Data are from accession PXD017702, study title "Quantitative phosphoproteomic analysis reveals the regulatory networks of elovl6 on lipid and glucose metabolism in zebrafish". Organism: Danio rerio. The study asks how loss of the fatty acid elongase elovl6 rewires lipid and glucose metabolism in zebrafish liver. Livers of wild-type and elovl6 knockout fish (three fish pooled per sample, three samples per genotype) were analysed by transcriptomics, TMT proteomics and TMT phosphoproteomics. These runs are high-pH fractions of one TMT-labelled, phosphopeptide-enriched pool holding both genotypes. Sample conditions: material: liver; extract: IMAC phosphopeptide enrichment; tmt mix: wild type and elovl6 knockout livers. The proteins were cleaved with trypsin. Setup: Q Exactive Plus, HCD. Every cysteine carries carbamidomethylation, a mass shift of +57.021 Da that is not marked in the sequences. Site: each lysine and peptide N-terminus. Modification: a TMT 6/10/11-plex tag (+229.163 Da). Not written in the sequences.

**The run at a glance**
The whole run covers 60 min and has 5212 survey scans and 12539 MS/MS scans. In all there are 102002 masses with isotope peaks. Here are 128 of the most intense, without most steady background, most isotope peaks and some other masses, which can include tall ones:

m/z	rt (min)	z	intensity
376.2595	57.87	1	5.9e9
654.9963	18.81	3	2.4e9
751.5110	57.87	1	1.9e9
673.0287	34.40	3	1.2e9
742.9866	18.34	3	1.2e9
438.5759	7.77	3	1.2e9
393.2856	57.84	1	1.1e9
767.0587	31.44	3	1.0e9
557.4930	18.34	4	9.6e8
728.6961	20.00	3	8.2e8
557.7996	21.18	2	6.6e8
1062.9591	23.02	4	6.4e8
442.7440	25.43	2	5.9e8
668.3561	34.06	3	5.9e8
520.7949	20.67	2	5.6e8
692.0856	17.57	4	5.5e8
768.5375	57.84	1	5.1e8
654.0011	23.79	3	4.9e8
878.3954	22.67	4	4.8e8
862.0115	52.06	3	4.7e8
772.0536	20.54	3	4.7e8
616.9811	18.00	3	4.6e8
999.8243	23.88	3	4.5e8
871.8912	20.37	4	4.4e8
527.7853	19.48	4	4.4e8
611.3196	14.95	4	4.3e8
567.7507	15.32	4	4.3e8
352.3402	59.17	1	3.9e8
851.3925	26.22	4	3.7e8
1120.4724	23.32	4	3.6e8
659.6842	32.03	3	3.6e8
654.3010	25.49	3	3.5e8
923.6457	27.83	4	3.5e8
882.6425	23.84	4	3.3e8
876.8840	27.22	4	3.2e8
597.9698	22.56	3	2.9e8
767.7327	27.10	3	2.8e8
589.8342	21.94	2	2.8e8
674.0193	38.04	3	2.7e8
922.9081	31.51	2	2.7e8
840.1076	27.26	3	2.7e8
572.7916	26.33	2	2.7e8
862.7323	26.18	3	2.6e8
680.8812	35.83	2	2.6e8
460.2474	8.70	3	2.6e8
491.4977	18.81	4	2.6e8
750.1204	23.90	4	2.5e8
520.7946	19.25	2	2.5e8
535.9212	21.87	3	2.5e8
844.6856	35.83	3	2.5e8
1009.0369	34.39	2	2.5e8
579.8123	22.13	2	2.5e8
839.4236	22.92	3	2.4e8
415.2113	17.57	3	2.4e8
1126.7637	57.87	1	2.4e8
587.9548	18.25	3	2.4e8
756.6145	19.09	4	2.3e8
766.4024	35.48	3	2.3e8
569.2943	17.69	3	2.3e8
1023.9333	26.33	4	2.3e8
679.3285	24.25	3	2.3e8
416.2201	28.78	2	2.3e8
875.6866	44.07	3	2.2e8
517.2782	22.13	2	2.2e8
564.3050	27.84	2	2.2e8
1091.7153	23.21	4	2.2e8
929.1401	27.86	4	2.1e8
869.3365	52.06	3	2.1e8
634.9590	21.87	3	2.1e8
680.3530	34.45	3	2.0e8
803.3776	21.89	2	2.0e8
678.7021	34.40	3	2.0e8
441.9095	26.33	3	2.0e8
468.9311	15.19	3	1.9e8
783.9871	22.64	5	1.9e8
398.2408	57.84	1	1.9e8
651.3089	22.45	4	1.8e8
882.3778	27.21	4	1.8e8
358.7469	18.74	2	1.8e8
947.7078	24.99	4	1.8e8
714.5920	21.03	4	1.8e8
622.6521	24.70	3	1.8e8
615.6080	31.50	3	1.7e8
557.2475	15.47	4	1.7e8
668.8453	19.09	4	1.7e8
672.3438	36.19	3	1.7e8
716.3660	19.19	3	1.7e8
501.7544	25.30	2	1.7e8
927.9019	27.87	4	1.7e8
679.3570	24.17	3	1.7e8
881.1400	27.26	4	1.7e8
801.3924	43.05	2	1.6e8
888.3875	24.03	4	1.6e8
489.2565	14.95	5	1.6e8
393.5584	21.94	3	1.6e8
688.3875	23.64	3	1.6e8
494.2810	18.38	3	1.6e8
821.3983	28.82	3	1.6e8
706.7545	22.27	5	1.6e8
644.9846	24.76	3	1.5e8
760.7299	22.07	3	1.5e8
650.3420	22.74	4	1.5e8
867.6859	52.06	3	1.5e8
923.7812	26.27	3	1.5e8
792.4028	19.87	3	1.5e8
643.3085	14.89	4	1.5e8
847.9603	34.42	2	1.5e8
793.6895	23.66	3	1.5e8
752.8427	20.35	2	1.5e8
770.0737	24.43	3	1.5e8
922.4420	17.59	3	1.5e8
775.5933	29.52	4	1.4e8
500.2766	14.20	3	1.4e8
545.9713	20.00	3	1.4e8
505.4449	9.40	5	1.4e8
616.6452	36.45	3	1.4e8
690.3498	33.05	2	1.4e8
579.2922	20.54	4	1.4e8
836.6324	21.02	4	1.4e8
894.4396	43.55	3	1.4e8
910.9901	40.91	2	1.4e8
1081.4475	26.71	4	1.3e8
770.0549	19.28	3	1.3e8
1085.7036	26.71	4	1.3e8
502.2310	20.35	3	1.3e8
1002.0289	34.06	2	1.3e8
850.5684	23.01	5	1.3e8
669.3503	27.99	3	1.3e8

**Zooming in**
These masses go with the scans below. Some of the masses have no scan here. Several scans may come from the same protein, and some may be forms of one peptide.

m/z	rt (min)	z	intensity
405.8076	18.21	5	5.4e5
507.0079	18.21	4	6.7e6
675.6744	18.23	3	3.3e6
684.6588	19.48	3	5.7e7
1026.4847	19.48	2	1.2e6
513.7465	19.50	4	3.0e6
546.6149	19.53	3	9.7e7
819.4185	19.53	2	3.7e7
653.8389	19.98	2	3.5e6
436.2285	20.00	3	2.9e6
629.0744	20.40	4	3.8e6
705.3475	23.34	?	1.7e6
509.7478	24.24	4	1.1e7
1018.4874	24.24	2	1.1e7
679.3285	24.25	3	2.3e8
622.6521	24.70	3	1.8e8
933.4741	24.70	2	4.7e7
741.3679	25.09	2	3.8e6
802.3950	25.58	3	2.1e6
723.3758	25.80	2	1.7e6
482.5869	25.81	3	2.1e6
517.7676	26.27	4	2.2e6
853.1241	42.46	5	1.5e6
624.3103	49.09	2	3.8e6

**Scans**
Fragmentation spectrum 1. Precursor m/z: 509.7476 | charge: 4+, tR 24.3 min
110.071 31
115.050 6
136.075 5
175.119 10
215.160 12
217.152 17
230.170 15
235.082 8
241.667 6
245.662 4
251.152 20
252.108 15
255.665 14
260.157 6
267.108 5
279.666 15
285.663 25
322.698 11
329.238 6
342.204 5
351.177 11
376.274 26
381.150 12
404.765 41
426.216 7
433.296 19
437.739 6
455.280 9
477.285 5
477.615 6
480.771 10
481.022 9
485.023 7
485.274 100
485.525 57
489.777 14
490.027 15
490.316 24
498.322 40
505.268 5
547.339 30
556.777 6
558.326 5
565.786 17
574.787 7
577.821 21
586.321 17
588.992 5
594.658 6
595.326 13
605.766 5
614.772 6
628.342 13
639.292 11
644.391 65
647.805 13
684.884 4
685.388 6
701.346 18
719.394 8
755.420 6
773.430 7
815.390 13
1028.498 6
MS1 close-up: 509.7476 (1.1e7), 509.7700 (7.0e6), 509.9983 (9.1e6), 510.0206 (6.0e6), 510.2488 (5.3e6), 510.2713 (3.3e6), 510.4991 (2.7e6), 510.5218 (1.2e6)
Fragment ions: 376.274 y1 +K; 433.296 y2 +G; 217.152 y2(2+); 490.316 y3 +G; 245.662 y3(2+); 547.339 y4 +G; 644.391 y5 +P; 322.698 y5(2+); 773.430 y6 +E; 329.238 b1 +V; 755.420 y6-H2O; 455.280 b3-H3PO4; 586.321 b4-H3PO4; 701.346 b5-H3PO4; 815.390 b6-H3PO4; 1028.498 b8-H3PO4; 647.805 b10-H3PO4(2+); 351.177 int. VNH; 381.150 int. NHE; 110.071 imm. H; 230.170 whole tag
Candidate sequences:
1. VGS[+79.9663]MDNVNHEPGGGK (very high)
Source protein: Uncharacterized protein isoform X1 (LOC100001114, A0AC58ISR3)

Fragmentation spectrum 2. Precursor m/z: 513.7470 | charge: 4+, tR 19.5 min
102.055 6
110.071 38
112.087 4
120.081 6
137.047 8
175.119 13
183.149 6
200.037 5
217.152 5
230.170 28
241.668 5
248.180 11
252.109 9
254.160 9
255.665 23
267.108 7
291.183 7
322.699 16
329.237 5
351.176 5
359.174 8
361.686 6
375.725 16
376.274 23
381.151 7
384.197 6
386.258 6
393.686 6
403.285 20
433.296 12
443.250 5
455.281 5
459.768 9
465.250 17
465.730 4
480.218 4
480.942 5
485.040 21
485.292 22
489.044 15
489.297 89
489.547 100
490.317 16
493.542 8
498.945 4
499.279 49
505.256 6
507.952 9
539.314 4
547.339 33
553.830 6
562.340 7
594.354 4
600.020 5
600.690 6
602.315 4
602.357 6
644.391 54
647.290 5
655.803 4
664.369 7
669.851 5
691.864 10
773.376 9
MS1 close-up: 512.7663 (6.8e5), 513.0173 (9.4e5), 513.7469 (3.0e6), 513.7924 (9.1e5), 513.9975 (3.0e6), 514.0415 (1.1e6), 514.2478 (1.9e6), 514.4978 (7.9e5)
Compared with scan 1, the neutral mass is about 16.00 Da heavier. Recurring here: that scan's b1, y1, y2, y2(2+), y3, y4, y5 and y5(2+).
Fragment ions: 376.274 y1 +K; 433.296 y2 +G; 217.152 y2(2+); 490.317 y3 +G; 547.339 y4 +G; 644.391 y5 +P; 322.699 y5(2+); 329.237 b1 +V; 386.258 b2 +G; 455.281 b3-H3PO4; 602.315 b4-H3PO4; 655.803 b10-H3PO4(2+); 351.176 int. VNH; 381.151 int. NHE; 480.218 int. VNHE; 102.055 imm. E; 110.071 imm. H; 230.170 whole tag
Candidate sequences:
1. VGS[+79.9663]M[+15.9949]DNVNHEPGGGK (very high)
Source protein: Uncharacterized protein isoform X1 (LOC100001114, A0AC58ISR3)

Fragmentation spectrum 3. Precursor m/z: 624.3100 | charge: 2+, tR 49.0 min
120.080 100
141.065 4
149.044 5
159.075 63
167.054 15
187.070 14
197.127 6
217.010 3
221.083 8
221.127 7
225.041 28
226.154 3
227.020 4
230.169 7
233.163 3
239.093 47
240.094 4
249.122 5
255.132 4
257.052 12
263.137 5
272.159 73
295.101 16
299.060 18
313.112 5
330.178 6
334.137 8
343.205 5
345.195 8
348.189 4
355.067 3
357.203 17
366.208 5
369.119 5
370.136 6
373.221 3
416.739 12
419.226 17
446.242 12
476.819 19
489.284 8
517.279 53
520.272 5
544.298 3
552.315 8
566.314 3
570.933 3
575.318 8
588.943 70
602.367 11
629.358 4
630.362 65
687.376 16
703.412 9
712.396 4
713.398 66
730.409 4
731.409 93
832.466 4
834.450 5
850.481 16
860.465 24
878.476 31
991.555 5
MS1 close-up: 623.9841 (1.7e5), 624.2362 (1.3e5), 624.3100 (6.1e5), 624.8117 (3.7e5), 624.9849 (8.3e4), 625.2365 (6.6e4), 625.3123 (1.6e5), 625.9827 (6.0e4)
Fragment ions: 257.052 y2 +S[+79.9663]A; 370.136 y3 +L; 345.195 b1 +D; 446.242 b2 +T; 517.279 b3 +A; 630.362 b4 +L; 731.409 b5 +T; 878.476 b6 +F; 991.555 b7 +L; 159.075 y2-H3PO4; 272.159 y3-H3PO4; 419.226 y4-H3PO4; 520.272 y5-H3PO4; 713.398 b5-H2O; 860.465 b6-H2O; 489.284 a3; 602.367 a4; 703.412 a5; 850.481 a6; 575.318 parent-H3PO4(2+); 221.127 int. TF-CO; 249.122 int. TF; 120.080 imm. F; 230.169 whole tag
Candidate sequences:
1. DTALTFLS[+79.9663]A (very high)
Source protein: Malate dehydrogenase (mdh1aa, A0A8M1P861)

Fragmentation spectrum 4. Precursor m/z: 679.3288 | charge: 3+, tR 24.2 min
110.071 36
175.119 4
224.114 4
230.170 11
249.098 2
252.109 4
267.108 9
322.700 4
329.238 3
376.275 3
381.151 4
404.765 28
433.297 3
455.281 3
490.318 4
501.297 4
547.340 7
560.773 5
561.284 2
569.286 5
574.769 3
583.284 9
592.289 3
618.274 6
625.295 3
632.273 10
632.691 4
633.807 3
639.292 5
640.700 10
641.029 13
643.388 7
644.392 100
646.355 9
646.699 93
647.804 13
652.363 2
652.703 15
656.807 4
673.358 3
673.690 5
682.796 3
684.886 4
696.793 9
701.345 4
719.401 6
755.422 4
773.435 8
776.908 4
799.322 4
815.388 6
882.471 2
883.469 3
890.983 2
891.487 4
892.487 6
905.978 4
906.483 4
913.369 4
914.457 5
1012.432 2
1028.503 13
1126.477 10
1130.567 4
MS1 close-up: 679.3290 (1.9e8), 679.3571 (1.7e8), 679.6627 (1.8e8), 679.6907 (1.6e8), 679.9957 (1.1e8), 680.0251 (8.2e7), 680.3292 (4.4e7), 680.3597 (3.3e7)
The same neutral mass as scan 1, at another charge and at about the same time. Recurring here: scan 1's b1, y1, y2, y3, y4, y5, y5(2+) and y6.
Fragment ions: 376.275 y1 +K; 433.297 y2 +G; 490.318 y3 +G; 547.340 y4 +G; 644.392 y5 +P; 322.700 y5(2+); 773.435 y6 +E; 329.238 b1 +V; 799.322 b5; 913.369 b6 +N; 1012.432 b7 +V; 1126.477 b8 +N; 632.273 b9(2+) +H; 696.793 b10(2+) +E; 755.422 y6-H2O; 892.487 y7-H2O; 455.281 b3-H3PO4; 701.345 b5-H3PO4; 815.388 b6-H3PO4; 914.457 b7-H3PO4; 1028.503 b8-H3PO4; 583.284 b9-H3PO4(2+); 647.804 b10-H3PO4(2+); 224.114 int. NH-CO; 249.098 int. HE-H2O; 252.109 int. NH; 267.108 int. HE; 381.151 int. NHE; 110.071 imm. H; 230.170 whole tag
Candidate sequences:
1. VGS[+79.9663]MDNVNHEPGGGK (very high)
Source protein: Uncharacterized protein isoform X1 (LOC100001114, A0AC58ISR3)

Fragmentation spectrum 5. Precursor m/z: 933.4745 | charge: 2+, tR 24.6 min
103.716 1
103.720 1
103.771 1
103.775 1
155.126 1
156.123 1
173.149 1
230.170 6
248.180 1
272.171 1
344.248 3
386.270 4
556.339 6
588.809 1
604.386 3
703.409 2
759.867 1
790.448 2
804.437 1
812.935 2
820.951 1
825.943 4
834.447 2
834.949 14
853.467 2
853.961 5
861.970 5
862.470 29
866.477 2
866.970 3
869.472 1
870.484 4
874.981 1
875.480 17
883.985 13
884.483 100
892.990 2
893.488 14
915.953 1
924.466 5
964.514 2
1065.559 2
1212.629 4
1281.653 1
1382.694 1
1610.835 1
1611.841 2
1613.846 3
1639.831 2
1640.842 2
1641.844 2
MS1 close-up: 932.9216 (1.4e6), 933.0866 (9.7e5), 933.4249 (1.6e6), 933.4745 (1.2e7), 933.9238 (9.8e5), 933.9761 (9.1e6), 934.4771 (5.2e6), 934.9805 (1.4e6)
Fragment ions: 604.386 y3 +KEV; 790.448 y5 +GE; 964.514 y7 +SS; 1065.559 y8 +T; 1212.629 y9 +F; 386.270 b1 +R; 1281.653 y10-H3PO4; 1382.694 y11-H3PO4; 556.339 b3-H3PO4; 703.409 b4-H3PO4; 825.943 b11-H3PO4(2+); 884.483 parent-H3PO4(2+); 924.466 parent-H2O(2+); 230.170 whole tag
Candidate sequences:
1. RTS[+79.9663]FTSSGEKEV (high)
2. RT[+79.9663]SFTSSGEKEV (very low)
The site of the modification is ambiguous.
Source protein: Actin-associated protein FAM107A (si:ch211-236d3.4, A0A8M3AXE0)

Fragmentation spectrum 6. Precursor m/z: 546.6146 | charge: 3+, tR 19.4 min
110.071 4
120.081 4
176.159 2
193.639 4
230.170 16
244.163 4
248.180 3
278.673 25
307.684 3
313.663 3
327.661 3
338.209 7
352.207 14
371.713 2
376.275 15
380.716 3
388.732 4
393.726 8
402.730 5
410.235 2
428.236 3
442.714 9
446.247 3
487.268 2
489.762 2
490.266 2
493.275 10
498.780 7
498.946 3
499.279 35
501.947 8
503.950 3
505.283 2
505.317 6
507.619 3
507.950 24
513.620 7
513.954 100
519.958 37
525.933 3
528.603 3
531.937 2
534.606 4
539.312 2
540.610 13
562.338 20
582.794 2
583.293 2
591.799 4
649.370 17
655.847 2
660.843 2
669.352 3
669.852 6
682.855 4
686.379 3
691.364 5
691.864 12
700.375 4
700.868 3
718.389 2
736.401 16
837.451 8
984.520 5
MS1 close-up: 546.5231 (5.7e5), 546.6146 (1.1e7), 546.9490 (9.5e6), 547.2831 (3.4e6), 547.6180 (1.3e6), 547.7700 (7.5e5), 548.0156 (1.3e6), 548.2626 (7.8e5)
Compared with scan 5, the neutral mass is about 228.11 Da lighter. Moved by the same mass: scan 5's y3 to 376.275 (y1 here), y5 to 562.338 (y3 here), y7 to 736.401 (y5 here), y8 to 837.451 (y6 here), y9 to 984.520 (y7 here).
Fragment ions: 376.275 y1 +K; 505.317 y2 +E; 562.338 y3 +G; 649.370 y4 +S; 736.401 y5 +S; 837.451 y6 +T; 984.520 y7 +F; 193.639 b1(2+) +R; 244.163 b2(2+) +T; 327.661 b3(2+) +S[+79.9663]; 718.389 y5-H2O; 278.673 b3-H3PO4(2+); 352.207 b4-H3PO4(2+); 402.730 b5-H3PO4(2+); 442.714 b5-H2O(2+); 446.247 b6-H3PO4(2+); 489.762 b7-H3PO4(2+); 582.794 b9-H3PO4(2+); 513.954 parent-H3PO4(3+); 540.610 parent-H2O(3+); 120.081 imm. F; 230.170 whole tag; 490.266 b7-H3PO4(2+) iso1; 583.293 b9-H3PO4(2+) iso1
Candidate sequences:
1. RTS[+79.9663]FTSSGEK (high)
Source protein: Actin-associated protein FAM107A (si:ch211-236d3.4, A0A8M3AXE0)

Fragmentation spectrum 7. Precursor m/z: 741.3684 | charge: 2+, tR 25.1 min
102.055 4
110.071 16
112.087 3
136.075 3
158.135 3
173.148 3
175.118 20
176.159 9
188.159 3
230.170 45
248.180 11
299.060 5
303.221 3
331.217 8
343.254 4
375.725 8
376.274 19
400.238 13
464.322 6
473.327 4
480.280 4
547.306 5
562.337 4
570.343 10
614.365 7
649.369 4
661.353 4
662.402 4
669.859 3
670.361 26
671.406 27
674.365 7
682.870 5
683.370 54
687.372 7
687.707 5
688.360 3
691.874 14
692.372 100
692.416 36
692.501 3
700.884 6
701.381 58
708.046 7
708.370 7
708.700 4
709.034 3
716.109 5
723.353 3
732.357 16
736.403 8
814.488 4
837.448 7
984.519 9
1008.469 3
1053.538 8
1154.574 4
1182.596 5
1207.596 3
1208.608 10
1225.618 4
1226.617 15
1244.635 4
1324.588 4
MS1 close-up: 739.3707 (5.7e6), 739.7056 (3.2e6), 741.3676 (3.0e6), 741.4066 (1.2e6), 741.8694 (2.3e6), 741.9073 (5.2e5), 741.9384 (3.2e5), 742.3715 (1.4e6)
Relative to scan 6, this peptide measures about 156.10 Da lighter. Shared peaks include that scan's y1, y3, y4, y5, y6 and y7.
Fragment ions: 376.274 y1 +K; 562.337 y3 +GE; 649.369 y4 +S; 736.403 y5 +S; 837.448 y6 +T; 984.519 y7 +F; 331.217 b1 +T; 1053.538 y8-H3PO4; 400.238 b2-H3PO4; 547.306 b3-H3PO4; 303.221 a1; 692.372 parent-H3PO4(2+); 732.357 parent-H2O(2+); 102.055 imm. E; 230.170 whole tag
Candidate sequences:
1. TS[+79.9663]FTSSGEK (very high)
Source protein: Actin-associated protein FAM107A (si:ch211-236d3.4, A0A8M3AXE0)

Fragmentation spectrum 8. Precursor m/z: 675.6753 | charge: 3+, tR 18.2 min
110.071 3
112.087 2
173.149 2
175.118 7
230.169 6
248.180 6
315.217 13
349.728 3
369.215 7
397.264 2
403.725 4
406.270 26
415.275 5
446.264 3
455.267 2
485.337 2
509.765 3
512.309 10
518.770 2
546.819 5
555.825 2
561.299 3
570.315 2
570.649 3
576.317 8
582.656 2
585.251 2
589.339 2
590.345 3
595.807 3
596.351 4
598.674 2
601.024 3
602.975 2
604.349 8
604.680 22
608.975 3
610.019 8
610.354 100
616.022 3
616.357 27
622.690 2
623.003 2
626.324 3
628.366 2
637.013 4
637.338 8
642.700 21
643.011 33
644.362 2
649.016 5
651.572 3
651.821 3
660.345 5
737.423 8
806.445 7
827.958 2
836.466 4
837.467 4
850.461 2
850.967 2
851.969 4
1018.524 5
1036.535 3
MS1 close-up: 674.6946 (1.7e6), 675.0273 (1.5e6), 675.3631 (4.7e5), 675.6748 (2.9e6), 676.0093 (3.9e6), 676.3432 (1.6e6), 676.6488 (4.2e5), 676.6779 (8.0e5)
Fragment ions: 175.118 y1 +R; 315.217 y3(2+) +PK; 561.299 y7(2+); 485.337 b2 +VR; 737.423 b4 +HD; 369.215 b4(2+); 349.728 y4-H3PO4(2+); 406.270 y5-H3PO4(2+); 512.309 y7-H3PO4(2+); 595.807 y8-H3PO4(2+); 806.445 b5-H3PO4; 403.725 b5-H3PO4(2+); 1018.524 b7-H3PO4; 509.765 b7-H3PO4(2+); 643.011 parent-H3PO4(3+); 110.071 imm. H; 112.087 imm. R-NH3; 230.169 whole tag
Candidate sequences:
1. VRHDS[+79.9663]PDLS[+79.9663]PKR (very high)
Source protein: BUD13 homolog (bud13, F1QH05)

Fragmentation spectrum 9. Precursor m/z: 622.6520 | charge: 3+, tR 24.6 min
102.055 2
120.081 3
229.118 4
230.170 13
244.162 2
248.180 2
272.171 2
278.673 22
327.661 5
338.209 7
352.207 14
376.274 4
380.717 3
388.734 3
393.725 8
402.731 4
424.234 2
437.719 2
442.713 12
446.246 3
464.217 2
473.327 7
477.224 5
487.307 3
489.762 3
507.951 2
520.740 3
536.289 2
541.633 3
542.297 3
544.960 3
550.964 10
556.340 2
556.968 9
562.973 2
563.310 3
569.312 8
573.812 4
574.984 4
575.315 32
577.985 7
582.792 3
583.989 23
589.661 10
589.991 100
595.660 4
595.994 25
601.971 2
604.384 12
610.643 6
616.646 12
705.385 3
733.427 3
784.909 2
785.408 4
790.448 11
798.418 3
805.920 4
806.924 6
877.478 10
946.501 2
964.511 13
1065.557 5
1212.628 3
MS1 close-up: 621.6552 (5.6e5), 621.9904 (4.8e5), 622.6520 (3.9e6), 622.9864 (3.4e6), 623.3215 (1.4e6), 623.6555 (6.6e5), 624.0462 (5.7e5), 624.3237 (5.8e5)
Same neutral mass as scan 5, in a different charge state and at about the same time. Recurring here: scan 5's y3, y5, y7, y8 and y9.
Fragment ions: 604.384 y3 +KEV; 733.427 y4 +E; 790.448 y5 +G; 877.478 y6 +S; 964.511 y7 +S; 1065.557 y8 +T; 1212.628 y9 +F; 244.162 b2(2+) +RT; 327.661 b3(2+) +S[+79.9663]; 229.118 y2-H2O; 946.501 y7-H2O; 556.340 b3-H3PO4; 278.673 b3-H3PO4(2+); 352.207 b4-H3PO4(2+); 402.731 b5-H3PO4(2+); 442.713 b5-H2O(2+); 446.246 b6-H3PO4(2+); 489.762 b7-H3PO4(2+); 582.792 b9-H3PO4(2+); 589.991 parent-H3PO4(3+); 616.646 parent-H2O(3+); 487.307 int. EK; 102.055 imm. E; 120.081 imm. F; 230.170 whole tag
Candidate sequences:
1. RTS[+79.9663]FTSSGEKEV (high)
Source protein: Actin-associated protein FAM107A (si:ch211-236d3.4, A0A8M3AXE0)

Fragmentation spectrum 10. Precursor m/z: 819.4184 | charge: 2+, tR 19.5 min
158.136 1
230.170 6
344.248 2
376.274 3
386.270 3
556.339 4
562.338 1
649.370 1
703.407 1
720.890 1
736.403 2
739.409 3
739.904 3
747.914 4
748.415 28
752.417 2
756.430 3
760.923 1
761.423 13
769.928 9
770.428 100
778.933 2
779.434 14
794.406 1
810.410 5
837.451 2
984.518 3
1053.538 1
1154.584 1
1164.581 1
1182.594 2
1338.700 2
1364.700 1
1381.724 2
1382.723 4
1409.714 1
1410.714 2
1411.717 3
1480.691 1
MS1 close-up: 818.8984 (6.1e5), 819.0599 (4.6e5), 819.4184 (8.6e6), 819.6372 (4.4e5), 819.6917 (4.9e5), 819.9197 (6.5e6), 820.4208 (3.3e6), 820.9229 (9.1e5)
Same neutral mass as scan 6, in a different charge state and at about the same time. Shared peaks include that scan's y1, y3, y4, y5, y6 and y7.
Fragment ions: 376.274 y1 +K; 562.338 y3 +GE; 649.370 y4 +S; 736.403 y5 +S; 837.451 y6 +T; 984.518 y7 +F; 386.270 b1 +R; 1053.538 y8-H3PO4; 1154.584 y9-H3PO4; 556.339 b3-H3PO4; 703.407 b4-H3PO4; 1164.581 b9-H3PO4; 770.428 parent-H3PO4(2+); 810.410 parent-H2O(2+); 230.170 whole tag
Candidate sequences:
1. RTS[+79.9663]FTSSGEK (high)
2. RT[+79.9663]SFTSSGEK (very low)
The site of the modification is ambiguous.
Source protein: Actin-associated protein FAM107A (si:ch211-236d3.4, A0A8M3AXE0)

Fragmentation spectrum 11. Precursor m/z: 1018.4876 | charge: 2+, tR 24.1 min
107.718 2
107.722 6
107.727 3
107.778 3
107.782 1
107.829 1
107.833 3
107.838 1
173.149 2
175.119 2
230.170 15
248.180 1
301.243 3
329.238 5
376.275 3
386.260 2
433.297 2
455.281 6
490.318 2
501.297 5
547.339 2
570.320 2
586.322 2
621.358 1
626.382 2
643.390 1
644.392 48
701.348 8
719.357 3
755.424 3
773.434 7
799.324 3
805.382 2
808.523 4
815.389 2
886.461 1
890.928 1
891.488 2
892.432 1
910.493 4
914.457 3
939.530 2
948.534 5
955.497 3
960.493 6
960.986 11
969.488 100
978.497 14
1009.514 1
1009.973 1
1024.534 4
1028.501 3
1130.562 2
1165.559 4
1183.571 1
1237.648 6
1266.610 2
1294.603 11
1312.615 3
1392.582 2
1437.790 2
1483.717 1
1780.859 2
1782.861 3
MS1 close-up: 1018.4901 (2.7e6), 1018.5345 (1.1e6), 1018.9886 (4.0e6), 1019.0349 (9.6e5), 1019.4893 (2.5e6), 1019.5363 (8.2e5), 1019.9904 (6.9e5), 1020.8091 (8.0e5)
Same neutral mass as scan 1, at another charge and at about the same time. Recurring here: scan 1's b1, y1, y2, y3, y4, y5 and y6.
Fragment ions: 376.275 y1 +K; 433.297 y2 +G; 490.318 y3 +G; 547.339 y4 +G; 644.392 y5 +P; 773.434 y6 +E; 910.493 y7 +H; 1024.534 y8 +N; 1237.648 y10 +NV; 1483.717 y12 +MD; 329.238 b1 +V; 386.260 b2 +G; 799.324 b5 +S[+79.9663]MD; 1392.582 b10; 755.424 y6-H2O; 805.382 y14-H3PO4(2+); 455.281 b3-H3PO4; 586.322 b4-H3PO4; 701.348 b5-H3PO4; 815.389 b6-H3PO4; 914.457 b7-H3PO4; 1028.501 b8-H3PO4; 1165.559 b9-H3PO4; 1294.603 b10-H3PO4; 301.243 a1; 969.488 parent-H3PO4(2+); 1009.973 parent-NH3(2+); 230.170 whole tag
Candidate sequences:
1. VGS[+79.9663]MDNVNHEPGGGK (very high)
Source protein: Uncharacterized protein isoform X1 (LOC100001114, A0AC58ISR3)

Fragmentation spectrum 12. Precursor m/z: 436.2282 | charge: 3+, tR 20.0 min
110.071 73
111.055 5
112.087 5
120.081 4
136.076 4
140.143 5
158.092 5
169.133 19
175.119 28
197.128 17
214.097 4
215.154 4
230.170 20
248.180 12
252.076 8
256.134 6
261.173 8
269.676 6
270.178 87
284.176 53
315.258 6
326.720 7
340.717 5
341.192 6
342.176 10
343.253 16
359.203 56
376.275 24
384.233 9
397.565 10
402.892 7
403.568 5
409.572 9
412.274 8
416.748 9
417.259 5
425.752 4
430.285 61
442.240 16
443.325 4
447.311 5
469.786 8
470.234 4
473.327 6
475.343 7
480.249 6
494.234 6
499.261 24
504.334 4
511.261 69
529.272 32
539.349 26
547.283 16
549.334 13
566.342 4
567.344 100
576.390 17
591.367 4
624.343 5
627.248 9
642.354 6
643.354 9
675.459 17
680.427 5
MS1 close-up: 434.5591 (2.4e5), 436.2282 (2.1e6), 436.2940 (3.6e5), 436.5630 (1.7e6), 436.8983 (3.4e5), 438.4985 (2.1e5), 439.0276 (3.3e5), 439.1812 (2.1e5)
Fragment ions: 175.119 y1 +R; 359.203 y3 +PS; 627.248 y5 +ST[+79.9663]; 343.253 b1 +L; 430.285 b2 +S; 567.344 b3 +H; 284.176 b3(2+); 680.427 b4 +I; 340.717 b4(2+); 384.233 b5(2+) +S; 158.092 y1-NH3; 341.192 y3-H2O; 342.176 y3-NH3; 442.240 y4-H3PO4; 529.272 y5-H3PO4; 642.354 y6-H3PO4; 412.274 b2-H2O; 549.334 b3-H2O; 425.752 b6-H3PO4(2+); 315.258 a1; 539.349 a3; 403.568 parent-H3PO4(3+); 110.071 imm. H; 112.087 imm. R-NH3; 230.170 whole tag
Candidate sequences:
1. LSHIST[+79.9663]PSR (very high)
Source protein: BUD13 homolog (bud13, F1QH05)

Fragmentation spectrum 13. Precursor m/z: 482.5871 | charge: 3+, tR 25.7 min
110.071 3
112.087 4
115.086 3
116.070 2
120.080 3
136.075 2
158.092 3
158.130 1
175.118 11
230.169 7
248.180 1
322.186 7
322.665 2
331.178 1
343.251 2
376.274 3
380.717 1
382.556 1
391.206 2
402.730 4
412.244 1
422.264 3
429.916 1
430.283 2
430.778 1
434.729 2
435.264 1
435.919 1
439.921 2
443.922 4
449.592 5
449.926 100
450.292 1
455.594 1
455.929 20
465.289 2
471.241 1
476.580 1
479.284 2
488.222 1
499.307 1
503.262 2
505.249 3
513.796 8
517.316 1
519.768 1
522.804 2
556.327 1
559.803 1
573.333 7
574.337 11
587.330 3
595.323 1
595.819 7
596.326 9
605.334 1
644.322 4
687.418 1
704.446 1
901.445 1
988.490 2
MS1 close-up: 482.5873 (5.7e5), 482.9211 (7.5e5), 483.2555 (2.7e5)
Fragment ions: 175.118 y1 +R; 322.186 y2 +F; 343.251 b1 +L; 430.283 b2 +S; 517.316 b3 +S; 574.337 b4 +G; 687.418 b5 +I; 422.264 b6(2+) +R; 479.284 b7(2+) +N; 158.092 y1-NH3; 391.206 y3-H3PO4; 505.249 y4-H3PO4; 331.178 y5-H3PO4(2+); 503.262 y9-H3PO4(2+); 499.307 b3-H2O; 556.327 b4-H2O; 513.796 b8-H3PO4(2+); 587.330 b9-H3PO4(2+); 449.926 parent-H3PO4(3+); 476.580 parent-H2O(3+); 112.087 imm. R-NH3; 120.080 imm. F; 230.169 whole tag
Candidate sequences:
1. LSSGIRNS[+79.9663]FR (very high)
Source protein: Si:dkeyp-72e1.6 (si:dkeyp-72e1.6, E7F694)

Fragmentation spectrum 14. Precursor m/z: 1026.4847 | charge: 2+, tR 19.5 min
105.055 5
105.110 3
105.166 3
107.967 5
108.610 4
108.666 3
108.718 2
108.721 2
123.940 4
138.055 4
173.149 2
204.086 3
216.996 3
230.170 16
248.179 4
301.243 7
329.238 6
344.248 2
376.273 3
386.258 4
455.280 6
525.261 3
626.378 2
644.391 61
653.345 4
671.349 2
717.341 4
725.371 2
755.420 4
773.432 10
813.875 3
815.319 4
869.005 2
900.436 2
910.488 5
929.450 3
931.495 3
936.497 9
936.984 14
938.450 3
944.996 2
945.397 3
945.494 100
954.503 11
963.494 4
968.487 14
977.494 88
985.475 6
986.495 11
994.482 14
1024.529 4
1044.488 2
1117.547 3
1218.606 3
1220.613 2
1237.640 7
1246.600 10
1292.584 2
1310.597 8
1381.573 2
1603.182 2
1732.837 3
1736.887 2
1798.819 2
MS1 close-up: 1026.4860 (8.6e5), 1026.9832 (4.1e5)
Same neutral mass as scan 2, at another charge and at about the same time. The peaks in common include scan 2's b1, b2, y1 and y5.
Fragment ions: 376.273 y1 +K; 644.391 y5; 773.432 y6 +E; 910.488 y7 +H; 1024.529 y8 +N; 1237.640 y10 +NV; 329.238 b1 +V; 386.258 b2 +G; 815.319 b5 +S[+79.9663]M[+15.9949]D; 755.420 y6-H2O; 1220.613 y10-NH3; 455.280 b3-H3PO4; 717.341 b5-H3PO4; 1044.488 b8-H3PO4; 1310.597 b10-H3PO4; 301.243 a1; 525.261 a3; 977.494 parent-H3PO4(2+); 994.482 parent-CH4SO(2+); 230.170 whole tag
Candidate sequences:
1. VGS[+79.9663]M[+15.9949]DNVNHEPGGGK (very high)
Source protein: Uncharacterized protein isoform X1 (LOC100001114, A0AC58ISR3)

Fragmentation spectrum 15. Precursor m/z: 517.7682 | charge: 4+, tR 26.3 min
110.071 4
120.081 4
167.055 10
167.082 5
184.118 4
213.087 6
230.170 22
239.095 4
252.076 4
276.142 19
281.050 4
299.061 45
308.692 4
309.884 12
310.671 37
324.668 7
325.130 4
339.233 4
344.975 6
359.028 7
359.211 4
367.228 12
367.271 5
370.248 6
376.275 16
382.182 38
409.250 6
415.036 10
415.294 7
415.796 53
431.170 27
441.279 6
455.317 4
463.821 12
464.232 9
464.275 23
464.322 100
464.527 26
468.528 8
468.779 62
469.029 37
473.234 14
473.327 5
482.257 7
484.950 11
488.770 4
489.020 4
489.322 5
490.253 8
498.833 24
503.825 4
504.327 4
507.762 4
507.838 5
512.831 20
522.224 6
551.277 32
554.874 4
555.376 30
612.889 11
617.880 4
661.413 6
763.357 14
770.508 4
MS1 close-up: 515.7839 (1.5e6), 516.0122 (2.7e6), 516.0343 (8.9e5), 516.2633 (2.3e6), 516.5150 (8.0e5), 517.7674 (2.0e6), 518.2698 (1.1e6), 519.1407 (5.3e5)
Fragment ions: 376.275 y1 +K; 367.271 y2(2+) +K; 415.796 y3(2+) +P; 464.322 y4(2+) +P; 309.884 y4(3+); 367.228 b1 +H; 184.118 b1(2+); 482.257 b2 +D; 325.130 b3(2+) +S[+79.9663]; 431.170 b5(2+) +PD; 498.833 y5-H3PO4(2+); 555.376 y6-H3PO4(2+); 612.889 y7-H3PO4(2+); 661.413 y8-H3PO4(2+); 551.277 b3-H3PO4; 276.142 b3-H3PO4(2+); 324.668 b4-H3PO4(2+); 763.357 b5-H3PO4; 382.182 b5-H3PO4(2+); 522.224 b7-H3PO4(2+); 339.233 a1; 213.087 int. PD; 455.317 int. PK; 110.071 imm. H; 230.170 whole tag
Candidate sequences:
1. HDS[+79.9663]PDLS[+79.9663]PPKK (very high)
Source protein: BUD13 homolog (bud13, F1QH05)

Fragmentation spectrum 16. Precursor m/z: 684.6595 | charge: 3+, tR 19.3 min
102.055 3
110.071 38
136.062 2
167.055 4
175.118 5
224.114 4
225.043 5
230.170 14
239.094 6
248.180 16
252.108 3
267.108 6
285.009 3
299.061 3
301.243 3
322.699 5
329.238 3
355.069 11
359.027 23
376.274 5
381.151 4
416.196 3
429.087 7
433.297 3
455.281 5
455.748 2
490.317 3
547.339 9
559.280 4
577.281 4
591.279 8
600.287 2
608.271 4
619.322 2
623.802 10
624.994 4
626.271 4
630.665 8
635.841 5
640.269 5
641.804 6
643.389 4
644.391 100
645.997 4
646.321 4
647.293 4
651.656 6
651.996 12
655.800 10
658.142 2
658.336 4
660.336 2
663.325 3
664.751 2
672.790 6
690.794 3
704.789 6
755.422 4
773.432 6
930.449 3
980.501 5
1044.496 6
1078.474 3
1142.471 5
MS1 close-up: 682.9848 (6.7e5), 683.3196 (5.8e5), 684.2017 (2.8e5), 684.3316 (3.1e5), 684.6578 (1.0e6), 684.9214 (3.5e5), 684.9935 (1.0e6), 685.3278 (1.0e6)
Same neutral mass as scan 14, in a different charge state and at about the same time. Recurring here: that scan's b1, y1, y5 and y6.
Fragment ions: 376.274 y1 +K; 433.297 y2 +G; 490.317 y3 +G; 547.339 y4 +G; 644.391 y5 +P; 322.699 y5(2+); 773.432 y6 +E; 455.748 y7(2+) +H; 619.322 y10(2+) +NVN; 329.238 b1 +V; 1142.471 b8; 640.269 b9(2+) +H; 704.789 b10(2+) +E; 755.422 y6-H2O; 455.281 b3-H3PO4; 930.449 b7-H3PO4; 1044.496 b8-H3PO4; 1078.474 b8-CH4SO; 591.279 b9-H3PO4(2+); 655.800 b10-H3PO4(2+); 301.243 a1; 651.996 parent-H3PO4(3+); 663.325 parent-CH4SO(3+); 224.114 int. NH-CO; 252.108 int. NH; 267.108 int. HE; 381.151 int. NHE; 102.055 imm. E; 110.071 imm. H; 230.170 whole tag
Candidate sequences:
1. VGS[+79.9663]M[+15.9949]DNVNHEPGGGK (very high)
Source protein: Uncharacterized protein isoform X1 (LOC100001114, A0AC58ISR3)

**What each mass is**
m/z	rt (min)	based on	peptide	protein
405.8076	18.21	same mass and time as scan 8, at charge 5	VRHDS[+79.9663]PDLS[+79.9663]PKR	bud13
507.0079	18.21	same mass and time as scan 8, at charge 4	VRHDS[+79.9663]PDLS[+79.9663]PKR	bud13
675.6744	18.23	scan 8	VRHDS[+79.9663]PDLS[+79.9663]PKR	bud13
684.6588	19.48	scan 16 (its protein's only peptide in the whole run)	VGS[+79.9663]M[+15.9949]DNVNHEPGGGK	Uncharacterized protein isoform X1 (A0AC58ISR3) (rests on one peptide)
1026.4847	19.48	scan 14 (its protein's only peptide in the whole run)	VGS[+79.9663]M[+15.9949]DNVNHEPGGGK	Uncharacterized protein isoform X1 (A0AC58ISR3) (rests on one peptide)
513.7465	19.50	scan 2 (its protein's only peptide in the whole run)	VGS[+79.9663]M[+15.9949]DNVNHEPGGGK	Uncharacterized protein isoform X1 (A0AC58ISR3) (rests on one peptide)
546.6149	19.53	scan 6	RTS[+79.9663]FTSSGEK	si:ch211-236d3.4
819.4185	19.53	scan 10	RTS[+79.9663]FTSSGEK (site uncertain)	si:ch211-236d3.4
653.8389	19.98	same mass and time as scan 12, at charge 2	LSHIST[+79.9663]PSR	bud13
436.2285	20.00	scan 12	LSHIST[+79.9663]PSR	bud13
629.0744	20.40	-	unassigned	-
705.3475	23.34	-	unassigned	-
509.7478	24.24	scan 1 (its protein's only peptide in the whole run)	VGS[+79.9663]MDNVNHEPGGGK	Uncharacterized protein isoform X1 (A0AC58ISR3) (rests on one peptide)
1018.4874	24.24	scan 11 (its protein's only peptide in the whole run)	VGS[+79.9663]MDNVNHEPGGGK	Uncharacterized protein isoform X1 (A0AC58ISR3) (rests on one peptide)
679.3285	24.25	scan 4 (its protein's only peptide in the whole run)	VGS[+79.9663]MDNVNHEPGGGK	Uncharacterized protein isoform X1 (A0AC58ISR3) (rests on one peptide)
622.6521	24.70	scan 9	RTS[+79.9663]FTSSGEKEV	si:ch211-236d3.4
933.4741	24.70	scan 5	RTS[+79.9663]FTSSGEKEV (site uncertain)	si:ch211-236d3.4
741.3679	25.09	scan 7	TS[+79.9663]FTSSGEK	si:ch211-236d3.4
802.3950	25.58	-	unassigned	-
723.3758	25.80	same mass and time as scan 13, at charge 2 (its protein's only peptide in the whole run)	LSSGIRNS[+79.9663]FR	si:dkeyp-72e1.6 (rests on one peptide)
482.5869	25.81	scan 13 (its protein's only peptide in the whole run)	LSSGIRNS[+79.9663]FR	si:dkeyp-72e1.6 (rests on one peptide)
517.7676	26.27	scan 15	HDS[+79.9663]PDLS[+79.9663]PPKK	bud13
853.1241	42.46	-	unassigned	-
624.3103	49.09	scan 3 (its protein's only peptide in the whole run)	DTALTFLS[+79.9663]A	mdh1aa (rests on one peptide)

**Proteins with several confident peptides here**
- Scans 5, 6, 7, 9 and 10: 3 peptides of Actin-associated protein FAM107A (si:ch211-236d3.4, A0A8M3AXE0). These scans cover residues 182-193 of its 193 residues.
- Scans 8, 12 and 15: 3 peptides of BUD13 homolog (bud13, F1QH05). These scans cover residues 146-157, 160-170 and 202-210 of its 518 residues.